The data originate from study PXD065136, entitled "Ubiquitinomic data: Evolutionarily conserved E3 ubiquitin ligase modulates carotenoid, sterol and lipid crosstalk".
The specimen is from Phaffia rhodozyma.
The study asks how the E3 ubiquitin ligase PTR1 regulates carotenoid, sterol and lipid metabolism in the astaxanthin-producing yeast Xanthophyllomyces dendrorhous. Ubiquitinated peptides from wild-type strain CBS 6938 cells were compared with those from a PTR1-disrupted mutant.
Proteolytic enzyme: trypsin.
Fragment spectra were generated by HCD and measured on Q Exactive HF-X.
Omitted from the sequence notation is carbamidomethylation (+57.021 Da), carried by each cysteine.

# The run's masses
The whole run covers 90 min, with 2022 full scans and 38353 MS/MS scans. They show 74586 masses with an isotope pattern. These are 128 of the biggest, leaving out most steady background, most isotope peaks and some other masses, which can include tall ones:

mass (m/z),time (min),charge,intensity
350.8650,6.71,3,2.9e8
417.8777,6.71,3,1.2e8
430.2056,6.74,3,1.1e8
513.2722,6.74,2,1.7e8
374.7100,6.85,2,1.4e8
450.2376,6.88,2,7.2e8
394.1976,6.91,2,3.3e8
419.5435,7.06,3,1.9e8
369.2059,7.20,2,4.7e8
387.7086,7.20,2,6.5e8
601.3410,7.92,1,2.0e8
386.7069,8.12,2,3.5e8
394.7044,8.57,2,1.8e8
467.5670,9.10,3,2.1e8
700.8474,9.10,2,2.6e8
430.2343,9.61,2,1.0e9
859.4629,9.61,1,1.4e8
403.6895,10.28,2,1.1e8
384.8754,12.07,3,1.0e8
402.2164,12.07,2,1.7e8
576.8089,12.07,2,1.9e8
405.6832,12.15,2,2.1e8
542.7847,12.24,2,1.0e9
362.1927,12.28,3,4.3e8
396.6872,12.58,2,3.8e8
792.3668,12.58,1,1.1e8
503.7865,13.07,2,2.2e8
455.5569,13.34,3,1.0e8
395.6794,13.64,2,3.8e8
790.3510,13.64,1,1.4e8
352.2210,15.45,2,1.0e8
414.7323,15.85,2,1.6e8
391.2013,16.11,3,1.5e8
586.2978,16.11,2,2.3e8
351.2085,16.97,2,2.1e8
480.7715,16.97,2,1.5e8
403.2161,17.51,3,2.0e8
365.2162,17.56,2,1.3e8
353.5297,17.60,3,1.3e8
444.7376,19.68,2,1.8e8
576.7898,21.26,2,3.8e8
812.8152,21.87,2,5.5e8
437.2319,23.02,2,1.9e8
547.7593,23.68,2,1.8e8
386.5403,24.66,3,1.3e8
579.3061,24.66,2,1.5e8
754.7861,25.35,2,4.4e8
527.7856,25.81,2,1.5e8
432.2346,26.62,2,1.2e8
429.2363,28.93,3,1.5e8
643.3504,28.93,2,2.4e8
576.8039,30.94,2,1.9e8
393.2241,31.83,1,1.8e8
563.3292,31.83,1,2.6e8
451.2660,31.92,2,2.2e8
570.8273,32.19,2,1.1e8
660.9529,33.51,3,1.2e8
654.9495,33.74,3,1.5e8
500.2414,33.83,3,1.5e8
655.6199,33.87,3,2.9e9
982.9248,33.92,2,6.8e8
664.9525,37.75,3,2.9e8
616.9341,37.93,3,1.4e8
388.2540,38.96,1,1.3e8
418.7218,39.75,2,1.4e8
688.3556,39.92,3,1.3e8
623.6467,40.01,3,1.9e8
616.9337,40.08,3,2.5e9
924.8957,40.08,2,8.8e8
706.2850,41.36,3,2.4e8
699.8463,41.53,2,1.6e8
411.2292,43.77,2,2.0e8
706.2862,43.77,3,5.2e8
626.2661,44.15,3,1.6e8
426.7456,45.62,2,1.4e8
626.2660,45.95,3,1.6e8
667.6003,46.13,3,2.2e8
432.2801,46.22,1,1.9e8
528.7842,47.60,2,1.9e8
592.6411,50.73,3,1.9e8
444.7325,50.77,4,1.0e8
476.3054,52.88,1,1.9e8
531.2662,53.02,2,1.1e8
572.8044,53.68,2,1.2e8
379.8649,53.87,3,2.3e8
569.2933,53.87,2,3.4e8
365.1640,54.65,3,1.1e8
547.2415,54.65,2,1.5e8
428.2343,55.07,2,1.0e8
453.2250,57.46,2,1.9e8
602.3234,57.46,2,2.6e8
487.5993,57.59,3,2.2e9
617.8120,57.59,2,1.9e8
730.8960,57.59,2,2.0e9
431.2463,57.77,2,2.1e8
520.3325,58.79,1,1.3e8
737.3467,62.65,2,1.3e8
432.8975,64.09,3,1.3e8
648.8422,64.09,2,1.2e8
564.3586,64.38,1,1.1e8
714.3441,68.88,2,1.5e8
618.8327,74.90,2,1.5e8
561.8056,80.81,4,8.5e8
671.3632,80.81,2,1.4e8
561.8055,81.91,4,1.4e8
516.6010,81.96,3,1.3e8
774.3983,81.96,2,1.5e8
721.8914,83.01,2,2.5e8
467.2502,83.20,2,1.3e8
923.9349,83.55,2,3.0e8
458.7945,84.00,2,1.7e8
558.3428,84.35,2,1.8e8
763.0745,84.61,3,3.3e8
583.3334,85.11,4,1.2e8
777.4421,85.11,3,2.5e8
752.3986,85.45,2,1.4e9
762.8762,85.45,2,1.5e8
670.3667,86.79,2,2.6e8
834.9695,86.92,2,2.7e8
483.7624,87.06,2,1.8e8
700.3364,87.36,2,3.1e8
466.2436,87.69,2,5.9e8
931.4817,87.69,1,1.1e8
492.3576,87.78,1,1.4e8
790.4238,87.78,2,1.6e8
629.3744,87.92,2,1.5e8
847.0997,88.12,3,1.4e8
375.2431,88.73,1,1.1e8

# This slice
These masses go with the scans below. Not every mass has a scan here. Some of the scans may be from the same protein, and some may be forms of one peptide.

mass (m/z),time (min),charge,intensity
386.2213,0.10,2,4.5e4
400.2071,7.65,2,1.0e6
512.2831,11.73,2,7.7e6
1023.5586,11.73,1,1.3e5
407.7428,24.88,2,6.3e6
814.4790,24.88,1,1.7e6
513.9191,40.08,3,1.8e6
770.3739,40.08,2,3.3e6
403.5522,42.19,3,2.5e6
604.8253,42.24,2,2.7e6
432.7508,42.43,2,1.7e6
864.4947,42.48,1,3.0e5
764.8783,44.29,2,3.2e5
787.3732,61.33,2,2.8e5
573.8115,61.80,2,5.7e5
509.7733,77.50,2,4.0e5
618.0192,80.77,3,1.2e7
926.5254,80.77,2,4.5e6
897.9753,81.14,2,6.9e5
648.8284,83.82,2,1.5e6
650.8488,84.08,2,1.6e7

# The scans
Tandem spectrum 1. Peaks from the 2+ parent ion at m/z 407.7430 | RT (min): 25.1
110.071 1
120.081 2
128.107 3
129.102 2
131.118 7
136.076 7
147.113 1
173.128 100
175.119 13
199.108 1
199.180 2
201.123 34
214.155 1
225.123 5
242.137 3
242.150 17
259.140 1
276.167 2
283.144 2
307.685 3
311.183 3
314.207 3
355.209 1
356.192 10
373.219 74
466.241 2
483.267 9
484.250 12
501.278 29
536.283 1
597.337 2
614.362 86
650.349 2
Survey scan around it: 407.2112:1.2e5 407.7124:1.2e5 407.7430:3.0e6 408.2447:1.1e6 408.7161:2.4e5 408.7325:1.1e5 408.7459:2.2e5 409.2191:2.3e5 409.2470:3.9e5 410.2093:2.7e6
First choice: SIIQPTR
Probability correct: 99%
Protein: NADH:ubiquinone reductase (non-electrogenic) (A0A0F7SUR1, Phaffia rhodozyma)
Marked peaks:
173.128  a2
614.362  y5
373.219  y3
201.123  b2
501.278  y4
242.150  int(IQ)
175.119  y1
484.250  y4-NH3
356.192  y3-NH3
483.267  y4-H2O
314.207  b3
307.685  y5(2+)
242.137  y4-H2O(2+)
597.337  y5-NH3
276.167  y2
355.209  y3-H2O
214.155  int(IQ-CO)
199.108  int(PT)
259.140  y2-NH3

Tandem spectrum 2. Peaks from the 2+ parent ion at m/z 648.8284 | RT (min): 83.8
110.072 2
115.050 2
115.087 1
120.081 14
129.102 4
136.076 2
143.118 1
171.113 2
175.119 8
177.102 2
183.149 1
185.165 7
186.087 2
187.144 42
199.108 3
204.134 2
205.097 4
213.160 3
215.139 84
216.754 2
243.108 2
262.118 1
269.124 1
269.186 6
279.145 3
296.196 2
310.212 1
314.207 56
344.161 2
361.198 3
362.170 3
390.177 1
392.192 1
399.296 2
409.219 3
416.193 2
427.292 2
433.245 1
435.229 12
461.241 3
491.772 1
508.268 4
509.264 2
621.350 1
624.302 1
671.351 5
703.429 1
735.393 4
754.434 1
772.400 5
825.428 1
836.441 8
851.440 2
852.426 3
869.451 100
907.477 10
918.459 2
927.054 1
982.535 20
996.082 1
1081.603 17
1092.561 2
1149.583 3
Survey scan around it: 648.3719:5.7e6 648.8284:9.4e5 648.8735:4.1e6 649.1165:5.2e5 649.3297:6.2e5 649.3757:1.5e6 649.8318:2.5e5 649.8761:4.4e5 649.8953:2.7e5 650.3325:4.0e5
First choice: FGGQATNIFWR
Probability correct: 90%
Protein: NADH:ubiquinone reductase (non-electrogenic) (A0A0F7SUR1, Phaffia rhodozyma)
Marked peaks:
120.081  imm. F
907.477  y7
836.441  y6
175.119  y1
508.268  y3
205.097  b2
735.393  y5
1149.583  y10
361.198  y2
1092.561  y9
177.102  a2
509.264  y8-H2O(2+)
621.350  y4
262.118  b3
390.177  b4

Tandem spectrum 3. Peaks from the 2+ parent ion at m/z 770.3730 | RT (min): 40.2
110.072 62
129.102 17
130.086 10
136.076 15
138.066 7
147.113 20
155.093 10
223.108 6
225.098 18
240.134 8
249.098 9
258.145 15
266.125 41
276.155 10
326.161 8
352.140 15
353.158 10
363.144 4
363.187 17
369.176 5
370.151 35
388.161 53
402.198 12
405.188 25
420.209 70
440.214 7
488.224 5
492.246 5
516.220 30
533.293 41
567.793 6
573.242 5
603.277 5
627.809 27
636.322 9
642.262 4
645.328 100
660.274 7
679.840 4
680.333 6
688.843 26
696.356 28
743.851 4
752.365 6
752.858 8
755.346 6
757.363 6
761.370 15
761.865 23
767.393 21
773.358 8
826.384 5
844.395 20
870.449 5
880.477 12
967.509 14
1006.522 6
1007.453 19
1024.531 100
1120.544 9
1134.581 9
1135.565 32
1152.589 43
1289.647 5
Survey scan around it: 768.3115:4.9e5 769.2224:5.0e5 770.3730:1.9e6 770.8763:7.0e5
First choice: YSHQGSLAYIGSEK
Probability correct: 99%
Protein: NADH:ubiquinone reductase (non-electrogenic) (A0A0F7SUR1, Phaffia rhodozyma)
Marked peaks:
645.328  y12(2+)
1024.531  y10
420.209  y4
110.072  imm. H
388.161  b3
1152.589  y11
533.293  y5
266.125  int(HQ)
370.151  b3-H2O
1135.565  y11-NH3
516.220  b4
696.356  y6
688.843  y13(2+)
761.865  prec-NH3(2+)
767.393  y7
844.395  b8
147.113  y1
1007.453  b9
225.098  int(SH)
363.187  y3
129.102  y1-H2O
761.370  prec-H2O(2+)
136.076  imm. Y
258.145  y2-H2O
967.509  y9
880.477  y8
402.198  y4-H2O
353.158  int(SHQ)
130.086  y1-NH3
276.155  y2
1134.581  y11-H2O
636.322  y12-H2O(2+)
1120.544  b10
773.358  b7
660.274  b6
1006.522  y10-H2O
567.793  y11-H2O(2+)
223.108  a2
755.346  b7-H2O
680.333  y13-NH3(2+)
826.384  b8-H2O
573.242  b5
1289.647  y12
488.224  a4
642.262  b6-H2O
679.840  y13-H2O(2+)

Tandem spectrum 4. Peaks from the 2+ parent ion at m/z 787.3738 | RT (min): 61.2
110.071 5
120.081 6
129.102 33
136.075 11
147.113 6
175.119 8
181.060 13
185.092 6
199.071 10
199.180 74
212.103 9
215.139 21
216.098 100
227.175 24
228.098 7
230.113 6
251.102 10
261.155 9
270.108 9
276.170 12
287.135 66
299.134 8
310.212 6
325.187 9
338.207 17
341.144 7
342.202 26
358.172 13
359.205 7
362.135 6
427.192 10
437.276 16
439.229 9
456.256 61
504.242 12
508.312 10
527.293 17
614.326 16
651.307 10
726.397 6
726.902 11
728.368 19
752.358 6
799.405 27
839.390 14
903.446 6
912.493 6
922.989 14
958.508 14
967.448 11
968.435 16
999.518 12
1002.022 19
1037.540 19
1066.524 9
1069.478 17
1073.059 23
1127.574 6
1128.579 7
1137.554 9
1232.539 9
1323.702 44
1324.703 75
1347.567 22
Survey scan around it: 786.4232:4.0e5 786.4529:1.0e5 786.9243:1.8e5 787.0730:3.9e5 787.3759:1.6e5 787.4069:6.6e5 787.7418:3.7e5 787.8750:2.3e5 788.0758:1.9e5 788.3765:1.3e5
First choice: LIDYTESTFNENK
Probability correct: 99%
Protein: NADH:ubiquinone reductase (non-electrogenic) (A0A0F7SUR1, Phaffia rhodozyma)
Marked peaks:
199.180  a2
129.102  y1-H2O
342.202  b3
227.175  b2
1347.567  y11
1069.478  y9
968.435  y8
839.390  y7
504.242  y4
136.075  imm. Y
651.307  y5
261.155  y2
1232.539  y10
752.358  y6
120.081  imm. F
147.113  y1
Probably mixed in: SQAASAGSTFKPVQSLANSAPPSR/3 at m/z 787.07, with y1 175.119, b2 216.098, b3 287.135, b4 358.172, y3 359.205, y4 456.256, y5 527.293, y6 614.326, y7 728.368, y8 799.405, y9 912.493, y10 999.518, y11 1127.574, y13 1323.702

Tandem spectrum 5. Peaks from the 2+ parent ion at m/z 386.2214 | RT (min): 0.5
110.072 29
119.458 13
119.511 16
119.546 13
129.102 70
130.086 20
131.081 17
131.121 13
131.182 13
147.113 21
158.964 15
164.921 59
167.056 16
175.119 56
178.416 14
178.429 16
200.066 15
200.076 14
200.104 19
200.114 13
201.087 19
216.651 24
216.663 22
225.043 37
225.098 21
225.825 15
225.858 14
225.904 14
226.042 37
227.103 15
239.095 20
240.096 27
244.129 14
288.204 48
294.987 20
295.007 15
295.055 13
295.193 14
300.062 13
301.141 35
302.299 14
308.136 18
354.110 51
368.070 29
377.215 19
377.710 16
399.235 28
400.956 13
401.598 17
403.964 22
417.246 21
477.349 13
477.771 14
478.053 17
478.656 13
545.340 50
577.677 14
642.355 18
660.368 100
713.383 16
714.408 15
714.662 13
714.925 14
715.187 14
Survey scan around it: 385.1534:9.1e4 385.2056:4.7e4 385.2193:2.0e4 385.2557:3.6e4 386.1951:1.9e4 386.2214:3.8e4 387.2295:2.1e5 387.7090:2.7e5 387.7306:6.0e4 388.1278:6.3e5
First choice: none found

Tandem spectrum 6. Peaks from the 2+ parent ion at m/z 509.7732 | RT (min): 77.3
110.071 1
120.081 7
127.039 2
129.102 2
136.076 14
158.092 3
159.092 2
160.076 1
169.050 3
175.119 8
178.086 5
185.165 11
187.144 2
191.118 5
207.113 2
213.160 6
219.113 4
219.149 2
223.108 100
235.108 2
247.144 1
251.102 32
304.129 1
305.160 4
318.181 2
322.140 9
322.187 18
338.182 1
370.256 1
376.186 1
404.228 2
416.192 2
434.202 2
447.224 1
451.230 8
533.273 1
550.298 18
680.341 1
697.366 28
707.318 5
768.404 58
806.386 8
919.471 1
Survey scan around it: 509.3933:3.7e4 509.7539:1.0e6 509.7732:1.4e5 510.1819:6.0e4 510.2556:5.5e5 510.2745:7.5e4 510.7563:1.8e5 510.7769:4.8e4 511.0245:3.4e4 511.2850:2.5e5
First choice: VLVGMDWAK
Probability correct: 90%
Protein: NADH:ubiquinone reductase (non-electrogenic) (A0A0F7SUR1, Phaffia rhodozyma)
Marked peaks:
185.165  a2
451.230  y8-H2O(2+)
806.386  y7
213.160  b2
707.318  y6
159.092  imm. W
404.228  y3
129.102  y1-H2O
919.471  y8
Probably mixed in: SYAFVEFR/2 at m/z 509.75, with y1 175.119, b2 251.102, b3 322.140, y2 322.187, y4 550.298, y5 697.366, y6 768.404

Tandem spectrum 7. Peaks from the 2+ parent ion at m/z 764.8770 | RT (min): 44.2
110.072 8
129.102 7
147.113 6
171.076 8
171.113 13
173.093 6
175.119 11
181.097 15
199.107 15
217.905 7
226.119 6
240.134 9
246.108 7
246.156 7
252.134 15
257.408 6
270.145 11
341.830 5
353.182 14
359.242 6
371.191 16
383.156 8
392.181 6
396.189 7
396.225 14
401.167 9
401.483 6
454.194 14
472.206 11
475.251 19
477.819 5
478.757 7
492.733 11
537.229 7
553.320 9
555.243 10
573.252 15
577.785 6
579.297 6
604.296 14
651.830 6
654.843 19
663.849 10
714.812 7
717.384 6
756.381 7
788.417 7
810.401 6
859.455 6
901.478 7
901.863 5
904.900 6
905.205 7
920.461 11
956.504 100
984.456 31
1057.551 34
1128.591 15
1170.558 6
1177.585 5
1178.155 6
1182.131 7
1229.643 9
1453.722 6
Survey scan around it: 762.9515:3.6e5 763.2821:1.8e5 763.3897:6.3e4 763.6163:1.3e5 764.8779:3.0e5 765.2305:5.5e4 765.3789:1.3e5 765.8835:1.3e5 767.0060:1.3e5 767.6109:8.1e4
First choice: SDPTATPAAIEAQEK
Probability correct: 99%
Protein: NADH:ubiquinone reductase (non-electrogenic) (A0A0F7SUR1, Phaffia rhodozyma)
Marked peaks:
956.504  y9
1057.551  y10
475.251  y4
654.843  y13-H2O(2+)
371.191  int(PTAT)
573.252  b6
1128.591  y11
252.134  int(PTA-H2O)
199.107  int(PT)
181.097  int(PT-H2O)
454.194  b5-H2O
604.296  y5
171.113  int(PT-CO)
270.145  int(PTA)
472.206  b5
663.849  y13(2+)
555.243  b6-H2O
240.134  int(PAA)
401.167  b4
1229.643  y12
383.156  b4-H2O
788.417  y7
129.102  y1-H2O
478.757  y9(2+)
173.093  int(TA)
147.113  y1
859.455  y8
717.384  y6

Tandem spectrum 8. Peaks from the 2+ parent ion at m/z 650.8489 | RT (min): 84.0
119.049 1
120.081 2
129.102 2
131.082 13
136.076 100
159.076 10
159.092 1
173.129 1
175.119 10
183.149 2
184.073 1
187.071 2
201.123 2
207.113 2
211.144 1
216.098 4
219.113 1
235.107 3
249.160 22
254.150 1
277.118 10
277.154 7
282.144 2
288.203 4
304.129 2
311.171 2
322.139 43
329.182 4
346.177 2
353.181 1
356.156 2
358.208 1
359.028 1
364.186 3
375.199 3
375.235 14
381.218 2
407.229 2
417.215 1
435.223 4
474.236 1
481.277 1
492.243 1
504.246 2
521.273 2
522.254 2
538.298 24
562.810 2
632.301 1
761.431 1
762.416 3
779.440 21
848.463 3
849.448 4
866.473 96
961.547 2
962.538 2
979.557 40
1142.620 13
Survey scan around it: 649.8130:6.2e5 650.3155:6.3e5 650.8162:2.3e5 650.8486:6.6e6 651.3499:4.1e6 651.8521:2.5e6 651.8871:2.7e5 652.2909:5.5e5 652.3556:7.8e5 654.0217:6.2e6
First choice: SAYLSQLYSLR
Probability correct: 99%
Protein: NADH:ubiquinone reductase (non-electrogenic) (A0A0F7SUR1, Phaffia rhodozyma)
Marked peaks:
136.076  imm. Y
866.473  y7
322.139  b3
979.557  y8
538.298  y4
249.160  int(YL-CO)
779.440  y6
375.235  y3
1142.620  y9
131.082  a2
159.076  b2
175.119  y1
277.154  int(YL)
329.182  int(LSQ)
849.448  y7-NH3
288.203  y2
435.223  b4
216.098  int(SQ)
762.416  y6-NH3
235.107  int(AY)
848.463  y7-H2O
364.186  int(YLS)
201.123  int(LS)
407.229  a4
961.547  y8-H2O
207.113  int(AY-CO)
304.129  b3-H2O
562.810  y9-H2O(2+)
521.273  y4-NH3
504.246  b5-H2O
346.177  int(YLS-H2O)
522.254  b5
381.218  y6-H2O(2+)
311.171  int(LSQ-H2O)
962.538  y8-NH3
492.243  int(YLSQ)
358.208  y3-NH3
761.431  y6-H2O
417.215  b4-H2O
481.277  y8-H2O(2+)
632.301  b6-H2O
173.129  int(LS-CO)

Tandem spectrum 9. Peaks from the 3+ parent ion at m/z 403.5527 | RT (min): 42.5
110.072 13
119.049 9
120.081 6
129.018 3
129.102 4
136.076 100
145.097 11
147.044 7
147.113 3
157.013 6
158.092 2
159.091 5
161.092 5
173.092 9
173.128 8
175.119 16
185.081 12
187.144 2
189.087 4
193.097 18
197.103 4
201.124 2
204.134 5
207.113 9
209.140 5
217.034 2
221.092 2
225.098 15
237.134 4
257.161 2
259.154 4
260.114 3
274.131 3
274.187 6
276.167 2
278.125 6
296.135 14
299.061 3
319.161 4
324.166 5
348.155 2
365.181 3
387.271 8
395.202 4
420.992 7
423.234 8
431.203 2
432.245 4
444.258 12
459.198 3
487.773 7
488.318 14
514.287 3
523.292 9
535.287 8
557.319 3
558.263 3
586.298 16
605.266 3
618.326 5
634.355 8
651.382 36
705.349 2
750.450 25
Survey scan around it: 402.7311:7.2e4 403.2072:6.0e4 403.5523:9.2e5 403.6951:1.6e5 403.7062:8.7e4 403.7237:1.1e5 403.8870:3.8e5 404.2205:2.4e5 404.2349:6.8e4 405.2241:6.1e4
First choice: YASHVYTLVR
Probability correct: 99%
Protein: Thioredoxin reductase (A0A0F7SW89, Phaffia rhodozyma)
Marked peaks:
136.076  imm. Y
651.382  y5
750.450  y6
175.119  y1
225.098  int(SH)
296.135  int(ASH)
488.318  y4
110.072  imm. H
444.258  y7(2+)
207.113  a2
523.292  y9(2+)
634.355  y5-NH3
387.271  y3
487.773  y8(2+)
274.187  y2
278.125  int(ASH-H2O)
209.140  int(HV-CO)
324.166  int(SHV)
395.202  int(ASHV)
237.134  int(HV)
197.103  int(SH-CO)
459.198  b4
558.263  b5
514.287  y9-H2O(2+)
431.203  a4
158.092  y1-NH3
257.161  y2-NH3

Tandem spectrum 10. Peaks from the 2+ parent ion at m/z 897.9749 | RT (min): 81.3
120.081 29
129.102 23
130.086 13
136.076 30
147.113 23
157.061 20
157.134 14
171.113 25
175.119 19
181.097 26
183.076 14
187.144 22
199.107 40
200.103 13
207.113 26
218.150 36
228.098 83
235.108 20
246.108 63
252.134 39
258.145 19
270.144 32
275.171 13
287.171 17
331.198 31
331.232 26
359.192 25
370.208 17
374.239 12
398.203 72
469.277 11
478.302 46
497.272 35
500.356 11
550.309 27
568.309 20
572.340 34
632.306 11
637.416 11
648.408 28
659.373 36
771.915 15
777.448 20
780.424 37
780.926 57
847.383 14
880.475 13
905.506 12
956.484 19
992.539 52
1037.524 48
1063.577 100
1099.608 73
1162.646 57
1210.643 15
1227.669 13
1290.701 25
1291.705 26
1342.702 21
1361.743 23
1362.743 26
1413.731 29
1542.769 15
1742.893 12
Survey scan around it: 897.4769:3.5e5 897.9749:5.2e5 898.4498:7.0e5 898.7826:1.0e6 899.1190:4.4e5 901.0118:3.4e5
First choice: YAPTAQVASQEGIFLAK with an M+1 precursor
Probability correct: 99%
Protein: NADH:ubiquinone reductase (non-electrogenic) (A0A0F7SUR1, Phaffia rhodozyma)
Marked peaks:
1063.577  y10
398.203  int(PTAQ)
1162.646  y11
780.926  y15(2+) isotope
992.539  y9
478.302  y4
252.134  int(APT-H2O)
780.424  y15(2+)
218.150  y2
497.272  int(PTAQV)
270.144  int(APT)
136.076  imm. Y
120.081  imm. F
648.408  y6
1362.743  y13 isotope
1291.705  y12 isotope
331.232  y3
207.113  a2
1290.701  y12
147.113  y1
1361.743  y13
129.102  y1-H2O
568.309  int(PTAQVA)
235.108  b2
777.448  y7
258.145  int(VAS)
370.208  int(AQVA)
771.915  y15-NH3(2+)
130.086  y1-NH3
905.506  y8
632.306  b6

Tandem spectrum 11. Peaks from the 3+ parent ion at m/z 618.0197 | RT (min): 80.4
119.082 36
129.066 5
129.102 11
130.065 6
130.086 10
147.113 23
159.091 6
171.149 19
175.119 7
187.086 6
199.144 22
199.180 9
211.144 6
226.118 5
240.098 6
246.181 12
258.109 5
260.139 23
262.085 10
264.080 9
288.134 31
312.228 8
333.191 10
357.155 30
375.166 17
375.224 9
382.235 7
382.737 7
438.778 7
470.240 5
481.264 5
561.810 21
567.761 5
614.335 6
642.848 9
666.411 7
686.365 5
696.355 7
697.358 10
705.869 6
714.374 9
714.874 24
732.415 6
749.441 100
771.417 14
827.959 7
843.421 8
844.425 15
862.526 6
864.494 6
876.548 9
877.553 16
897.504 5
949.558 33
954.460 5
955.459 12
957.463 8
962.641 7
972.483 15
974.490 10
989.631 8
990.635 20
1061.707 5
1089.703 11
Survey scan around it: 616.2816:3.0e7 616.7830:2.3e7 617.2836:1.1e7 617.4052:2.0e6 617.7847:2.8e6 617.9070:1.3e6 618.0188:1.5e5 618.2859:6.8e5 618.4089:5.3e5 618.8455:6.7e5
First choice: VVIIGSGPAGHTAAIYLGR
Probability correct: 90%
Protein: Thioredoxin reductase (A0A0F7SW89, Phaffia rhodozyma)
Marked peaks:
199.144  b2
171.149  a2
714.374  y15(2+)
312.228  b3
175.119  y1
864.494  y8

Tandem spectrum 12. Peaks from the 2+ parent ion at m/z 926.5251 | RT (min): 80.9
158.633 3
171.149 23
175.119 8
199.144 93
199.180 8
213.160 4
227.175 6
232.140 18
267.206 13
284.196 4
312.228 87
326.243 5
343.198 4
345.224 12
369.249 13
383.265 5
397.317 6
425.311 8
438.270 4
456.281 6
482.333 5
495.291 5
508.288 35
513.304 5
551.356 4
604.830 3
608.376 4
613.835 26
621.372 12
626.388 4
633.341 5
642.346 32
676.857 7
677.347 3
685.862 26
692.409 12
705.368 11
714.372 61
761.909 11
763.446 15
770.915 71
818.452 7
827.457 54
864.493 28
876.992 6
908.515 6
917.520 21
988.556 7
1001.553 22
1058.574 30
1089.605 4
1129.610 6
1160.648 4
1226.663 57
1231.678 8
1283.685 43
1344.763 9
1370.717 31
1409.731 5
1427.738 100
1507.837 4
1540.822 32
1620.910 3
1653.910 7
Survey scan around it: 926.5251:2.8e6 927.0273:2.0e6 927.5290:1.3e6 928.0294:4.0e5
The same neutral mass as scan 11, in a different charge state and at about the same time. Recurring here: scan 11's b2, b3, y1, y8 and y15(2+).
First choice: VVIIGSGPAGHTAAIYLGR
Probability correct: 99%
Protein: Thioredoxin reductase (A0A0F7SW89, Phaffia rhodozyma)
Marked peaks:
1427.738  y15
199.144  b2
312.228  b3
770.915  y16(2+)
714.372  y15(2+)
1226.663  y12
827.457  y17(2+)
1283.685  y13
508.288  y4
642.346  y13(2+)
1540.822  y16
1370.717  y14
1058.574  y10
864.493  y8
685.862  y14(2+)
613.835  y12(2+)
171.149  a2
1001.553  y9
917.520  prec-H2O(2+)
232.140  y2
763.446  y7
345.224  y3
692.409  y6
621.372  y5
705.368  y15-H2O(2+)
761.909  y16-H2O(2+)
1344.763  b15
425.311  b4
1231.678  b14
199.180  int(II-CO)
175.119  y1
818.452  y17-H2O(2+)
1653.910  y17
676.857  y14-H2O(2+)
988.556  b11
1129.610  y11
397.317  a4
227.175  int(II)
876.992  y18(2+)
482.333  b5
1409.731  y15-H2O
383.265  int(VIIG)
326.243  int(VII)
633.341  y13-H2O(2+)
608.376  b7-H2O
1089.605  b12
284.196  int(IIG)
626.388  b7
213.160  int(VI)
1507.837  b16
551.356  b6-H2O
1160.648  b13
604.830  y12-H2O(2+)
677.347  y14-NH3(2+)
1620.910  b17

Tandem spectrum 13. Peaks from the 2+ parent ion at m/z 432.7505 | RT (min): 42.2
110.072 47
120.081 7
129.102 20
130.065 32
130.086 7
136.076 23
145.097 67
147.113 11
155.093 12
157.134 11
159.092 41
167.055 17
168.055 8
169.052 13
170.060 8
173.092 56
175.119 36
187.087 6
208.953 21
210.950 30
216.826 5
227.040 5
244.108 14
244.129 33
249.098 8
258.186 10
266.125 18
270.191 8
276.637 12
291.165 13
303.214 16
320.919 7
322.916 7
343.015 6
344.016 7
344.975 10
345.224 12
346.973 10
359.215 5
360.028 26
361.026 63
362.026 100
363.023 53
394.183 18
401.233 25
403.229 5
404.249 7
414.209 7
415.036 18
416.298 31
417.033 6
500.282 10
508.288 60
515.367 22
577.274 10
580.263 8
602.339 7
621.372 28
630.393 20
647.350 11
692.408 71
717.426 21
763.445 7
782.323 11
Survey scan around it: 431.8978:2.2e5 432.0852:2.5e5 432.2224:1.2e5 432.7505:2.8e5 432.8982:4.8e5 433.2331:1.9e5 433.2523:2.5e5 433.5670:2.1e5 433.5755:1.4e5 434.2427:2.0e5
Against scan 12, the neutral mass is about 987.55 Da lighter. The peaks in common include that scan's y1, y3, y4, y5, y6 and y7. Shifted by that mass: scan 12's b14 to 244.129 (b3 here).
First choice: TAAIYLGR
Probability correct: 99%
Protein: Thioredoxin reductase (A0A0F7SW89, Phaffia rhodozyma)
Marked peaks:
692.408  y6
145.097  a2
508.288  y4
173.092  b2
175.119  y1
244.129  b3
621.372  y5
136.076  imm. Y
345.224  y3
763.445  y7

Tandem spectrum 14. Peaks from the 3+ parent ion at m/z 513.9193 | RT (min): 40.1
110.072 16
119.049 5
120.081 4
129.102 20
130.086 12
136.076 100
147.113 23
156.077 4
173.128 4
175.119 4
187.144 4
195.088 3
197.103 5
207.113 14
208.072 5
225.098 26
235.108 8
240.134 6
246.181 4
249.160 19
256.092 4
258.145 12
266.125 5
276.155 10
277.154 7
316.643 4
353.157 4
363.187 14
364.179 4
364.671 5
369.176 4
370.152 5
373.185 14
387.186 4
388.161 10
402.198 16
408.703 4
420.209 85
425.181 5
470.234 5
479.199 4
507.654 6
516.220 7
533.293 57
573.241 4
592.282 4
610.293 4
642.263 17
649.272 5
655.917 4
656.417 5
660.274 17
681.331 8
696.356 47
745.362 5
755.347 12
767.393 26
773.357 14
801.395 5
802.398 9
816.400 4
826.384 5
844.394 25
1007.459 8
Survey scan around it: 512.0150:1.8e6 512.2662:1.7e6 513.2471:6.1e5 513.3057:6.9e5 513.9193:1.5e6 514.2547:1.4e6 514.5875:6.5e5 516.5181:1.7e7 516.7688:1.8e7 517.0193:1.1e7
The same neutral mass as scan 3, in a different charge state and at about the same time. Shared peaks include that scan's b9, y1, y2, y3, y4, y5, y6 and y7.
First choice: YSHQGSLAYIGSEK
Probability correct: 99%
Protein: NADH:ubiquinone reductase (non-electrogenic) (A0A0F7SUR1, Phaffia rhodozyma)
Marked peaks:
136.076  imm. Y
420.209  y4
533.293  y5
696.356  y6
767.393  y7
225.098  int(SH)
844.394  b8
147.113  y1
129.102  y1-H2O
249.160  int(YI-CO)
660.274  b6
642.263  b6-H2O
402.198  y4-H2O
110.072  imm. H
207.113  int(AY-CO)
363.187  y3
773.357  b7
258.145  y2-H2O
755.347  b7-H2O
130.086  y1-NH3
276.155  y2
388.161  b3
1007.459  b9
235.108  int(AY)
516.220  b4
277.154  int(YI)
197.103  int(SH-CO)
826.384  b8-H2O
745.362  a7
266.125  int(HQ)
370.152  b3-H2O
573.241  b5
387.186  b7(2+)
816.400  a8
353.157  int(SHQ)

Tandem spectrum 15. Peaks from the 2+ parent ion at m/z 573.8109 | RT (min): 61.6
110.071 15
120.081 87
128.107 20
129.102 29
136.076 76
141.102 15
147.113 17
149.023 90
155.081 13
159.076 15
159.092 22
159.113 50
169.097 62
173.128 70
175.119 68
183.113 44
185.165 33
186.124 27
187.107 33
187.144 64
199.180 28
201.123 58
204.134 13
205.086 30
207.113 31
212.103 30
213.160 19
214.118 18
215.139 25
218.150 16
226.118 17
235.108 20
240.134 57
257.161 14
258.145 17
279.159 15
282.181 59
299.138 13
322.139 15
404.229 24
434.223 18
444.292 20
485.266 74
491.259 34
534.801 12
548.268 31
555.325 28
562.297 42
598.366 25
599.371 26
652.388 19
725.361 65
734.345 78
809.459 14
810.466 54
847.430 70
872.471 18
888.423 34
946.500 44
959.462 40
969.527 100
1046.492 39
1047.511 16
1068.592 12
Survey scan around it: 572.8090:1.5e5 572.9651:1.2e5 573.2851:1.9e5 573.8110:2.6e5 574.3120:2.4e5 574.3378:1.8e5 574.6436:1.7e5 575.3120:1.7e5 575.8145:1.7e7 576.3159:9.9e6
First choice: VTVLWNTEGK
Probability correct: 99%
Protein: Thioredoxin reductase (A0A0F7SW89, Phaffia rhodozyma)
Marked peaks:
734.345  y6
847.430  y7
173.128  a2
282.181  b3-H2O
201.123  b2
183.113  b2-H2O
946.500  y8
187.107  y2-NH3
548.268  y5
129.102  y1-H2O
186.124  y2-H2O
159.092  imm. W
434.223  y4
147.113  y1
204.134  y2
Probably mixed in: VSAYYASWAK/2 at m/z 573.29, with y2 218.150, b3 258.145, y3 404.229, y4 491.259, y5 562.297, y6 725.361, y7 888.423, y8 959.462, y9 1046.492

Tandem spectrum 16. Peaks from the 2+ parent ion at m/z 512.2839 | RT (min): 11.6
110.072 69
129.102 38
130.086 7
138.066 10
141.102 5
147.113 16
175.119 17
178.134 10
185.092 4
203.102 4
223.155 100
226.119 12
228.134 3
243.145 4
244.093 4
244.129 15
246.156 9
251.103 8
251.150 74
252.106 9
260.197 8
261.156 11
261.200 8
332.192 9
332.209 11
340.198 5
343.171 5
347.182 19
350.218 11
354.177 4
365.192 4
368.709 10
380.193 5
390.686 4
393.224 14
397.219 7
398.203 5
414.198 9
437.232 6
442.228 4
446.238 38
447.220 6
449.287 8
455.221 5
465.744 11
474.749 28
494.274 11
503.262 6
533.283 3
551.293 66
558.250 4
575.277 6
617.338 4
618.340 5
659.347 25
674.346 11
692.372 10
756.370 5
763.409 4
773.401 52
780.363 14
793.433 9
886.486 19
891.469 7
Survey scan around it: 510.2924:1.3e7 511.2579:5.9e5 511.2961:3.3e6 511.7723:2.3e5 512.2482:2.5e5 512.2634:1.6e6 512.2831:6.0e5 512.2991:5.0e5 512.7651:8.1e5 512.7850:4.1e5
First choice: HIVVQDANK
Probability correct: 99%
Protein: NADH:ubiquinone reductase (non-electrogenic) (A0A0F7SUR1, Phaffia rhodozyma)
Marked peaks:
223.155  a2
251.150  b2
110.072  imm. H
129.102  y1-H2O
147.113  y1
244.129  y2-NH3
261.156  y2
674.346  y6
350.218  b3
332.209  b3-H2O
692.372  b6
414.198  int(VQDA)
332.192  y3
449.287  b4
130.086  y1-NH3
447.220  y4
575.277  y5
442.228  int(VVQD)
763.409  b7
558.250  y5-NH3
244.093  int(QD)
243.145  y2-H2O
228.134  int(VQ)

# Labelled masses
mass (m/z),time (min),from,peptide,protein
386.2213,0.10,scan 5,unknown,-
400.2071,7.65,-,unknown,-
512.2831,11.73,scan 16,HIVVQDANK,NADH:ubiquinone reductase (non-electrogenic) (A0A0F7SUR1)
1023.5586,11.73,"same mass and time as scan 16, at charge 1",HIVVQDANK,NADH:ubiquinone reductase (non-electrogenic) (A0A0F7SUR1)
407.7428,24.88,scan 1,SIIQPTR,NADH:ubiquinone reductase (non-electrogenic) (A0A0F7SUR1)
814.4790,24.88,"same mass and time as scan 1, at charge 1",SIIQPTR,NADH:ubiquinone reductase (non-electrogenic) (A0A0F7SUR1)
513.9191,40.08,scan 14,YSHQGSLAYIGSEK,NADH:ubiquinone reductase (non-electrogenic) (A0A0F7SUR1)
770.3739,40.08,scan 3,YSHQGSLAYIGSEK,NADH:ubiquinone reductase (non-electrogenic) (A0A0F7SUR1)
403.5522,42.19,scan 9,YASHVYTLVR,Thioredoxin reductase (A0A0F7SW89)
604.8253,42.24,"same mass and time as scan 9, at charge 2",YASHVYTLVR,Thioredoxin reductase (A0A0F7SW89)
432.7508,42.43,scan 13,TAAIYLGR,Thioredoxin reductase (A0A0F7SW89)
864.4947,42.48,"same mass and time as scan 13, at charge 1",TAAIYLGR,Thioredoxin reductase (A0A0F7SW89)
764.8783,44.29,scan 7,SDPTATPAAIEAQEK,NADH:ubiquinone reductase (non-electrogenic) (A0A0F7SUR1)
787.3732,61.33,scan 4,LIDYTESTFNENK,NADH:ubiquinone reductase (non-electrogenic) (A0A0F7SUR1)
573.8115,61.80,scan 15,VTVLWNTEGK,Thioredoxin reductase (A0A0F7SW89)
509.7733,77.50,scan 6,VLVGMDWAK,NADH:ubiquinone reductase (non-electrogenic) (A0A0F7SUR1)
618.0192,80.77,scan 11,VVIIGSGPAGHTAAIYLGR,Thioredoxin reductase (A0A0F7SW89)
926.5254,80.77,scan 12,VVIIGSGPAGHTAAIYLGR,Thioredoxin reductase (A0A0F7SW89)
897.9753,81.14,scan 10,YAPTAQVASQEGIFLAK with an M+1 precursor,NADH:ubiquinone reductase (non-electrogenic) (A0A0F7SUR1)
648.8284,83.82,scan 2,FGGQATNIFWR,NADH:ubiquinone reductase (non-electrogenic) (A0A0F7SUR1)
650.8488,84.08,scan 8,SAYLSQLYSLR,NADH:ubiquinone reductase (non-electrogenic) (A0A0F7SUR1)

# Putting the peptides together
- Scans 1, 2, 3, 4, 6, 7, 8, 10, 14 and 16: 9 peptides of NADH:ubiquinone reductase (non-electrogenic) (A0A0F7SUR1, Phaffia rhodozyma). These scans cover residues 134-140, 302-314, 330-338, 402-418, 438-452, 465-478, 494-515 and 518-526 of its 537 residues.
- Scans 9, 11, 12, 13 and 15: 4 peptides of Thioredoxin reductase (A0A0F7SW89, Phaffia rhodozyma). These scans cover residues 33-51, 205-214 and 234-243 of its 363 residues.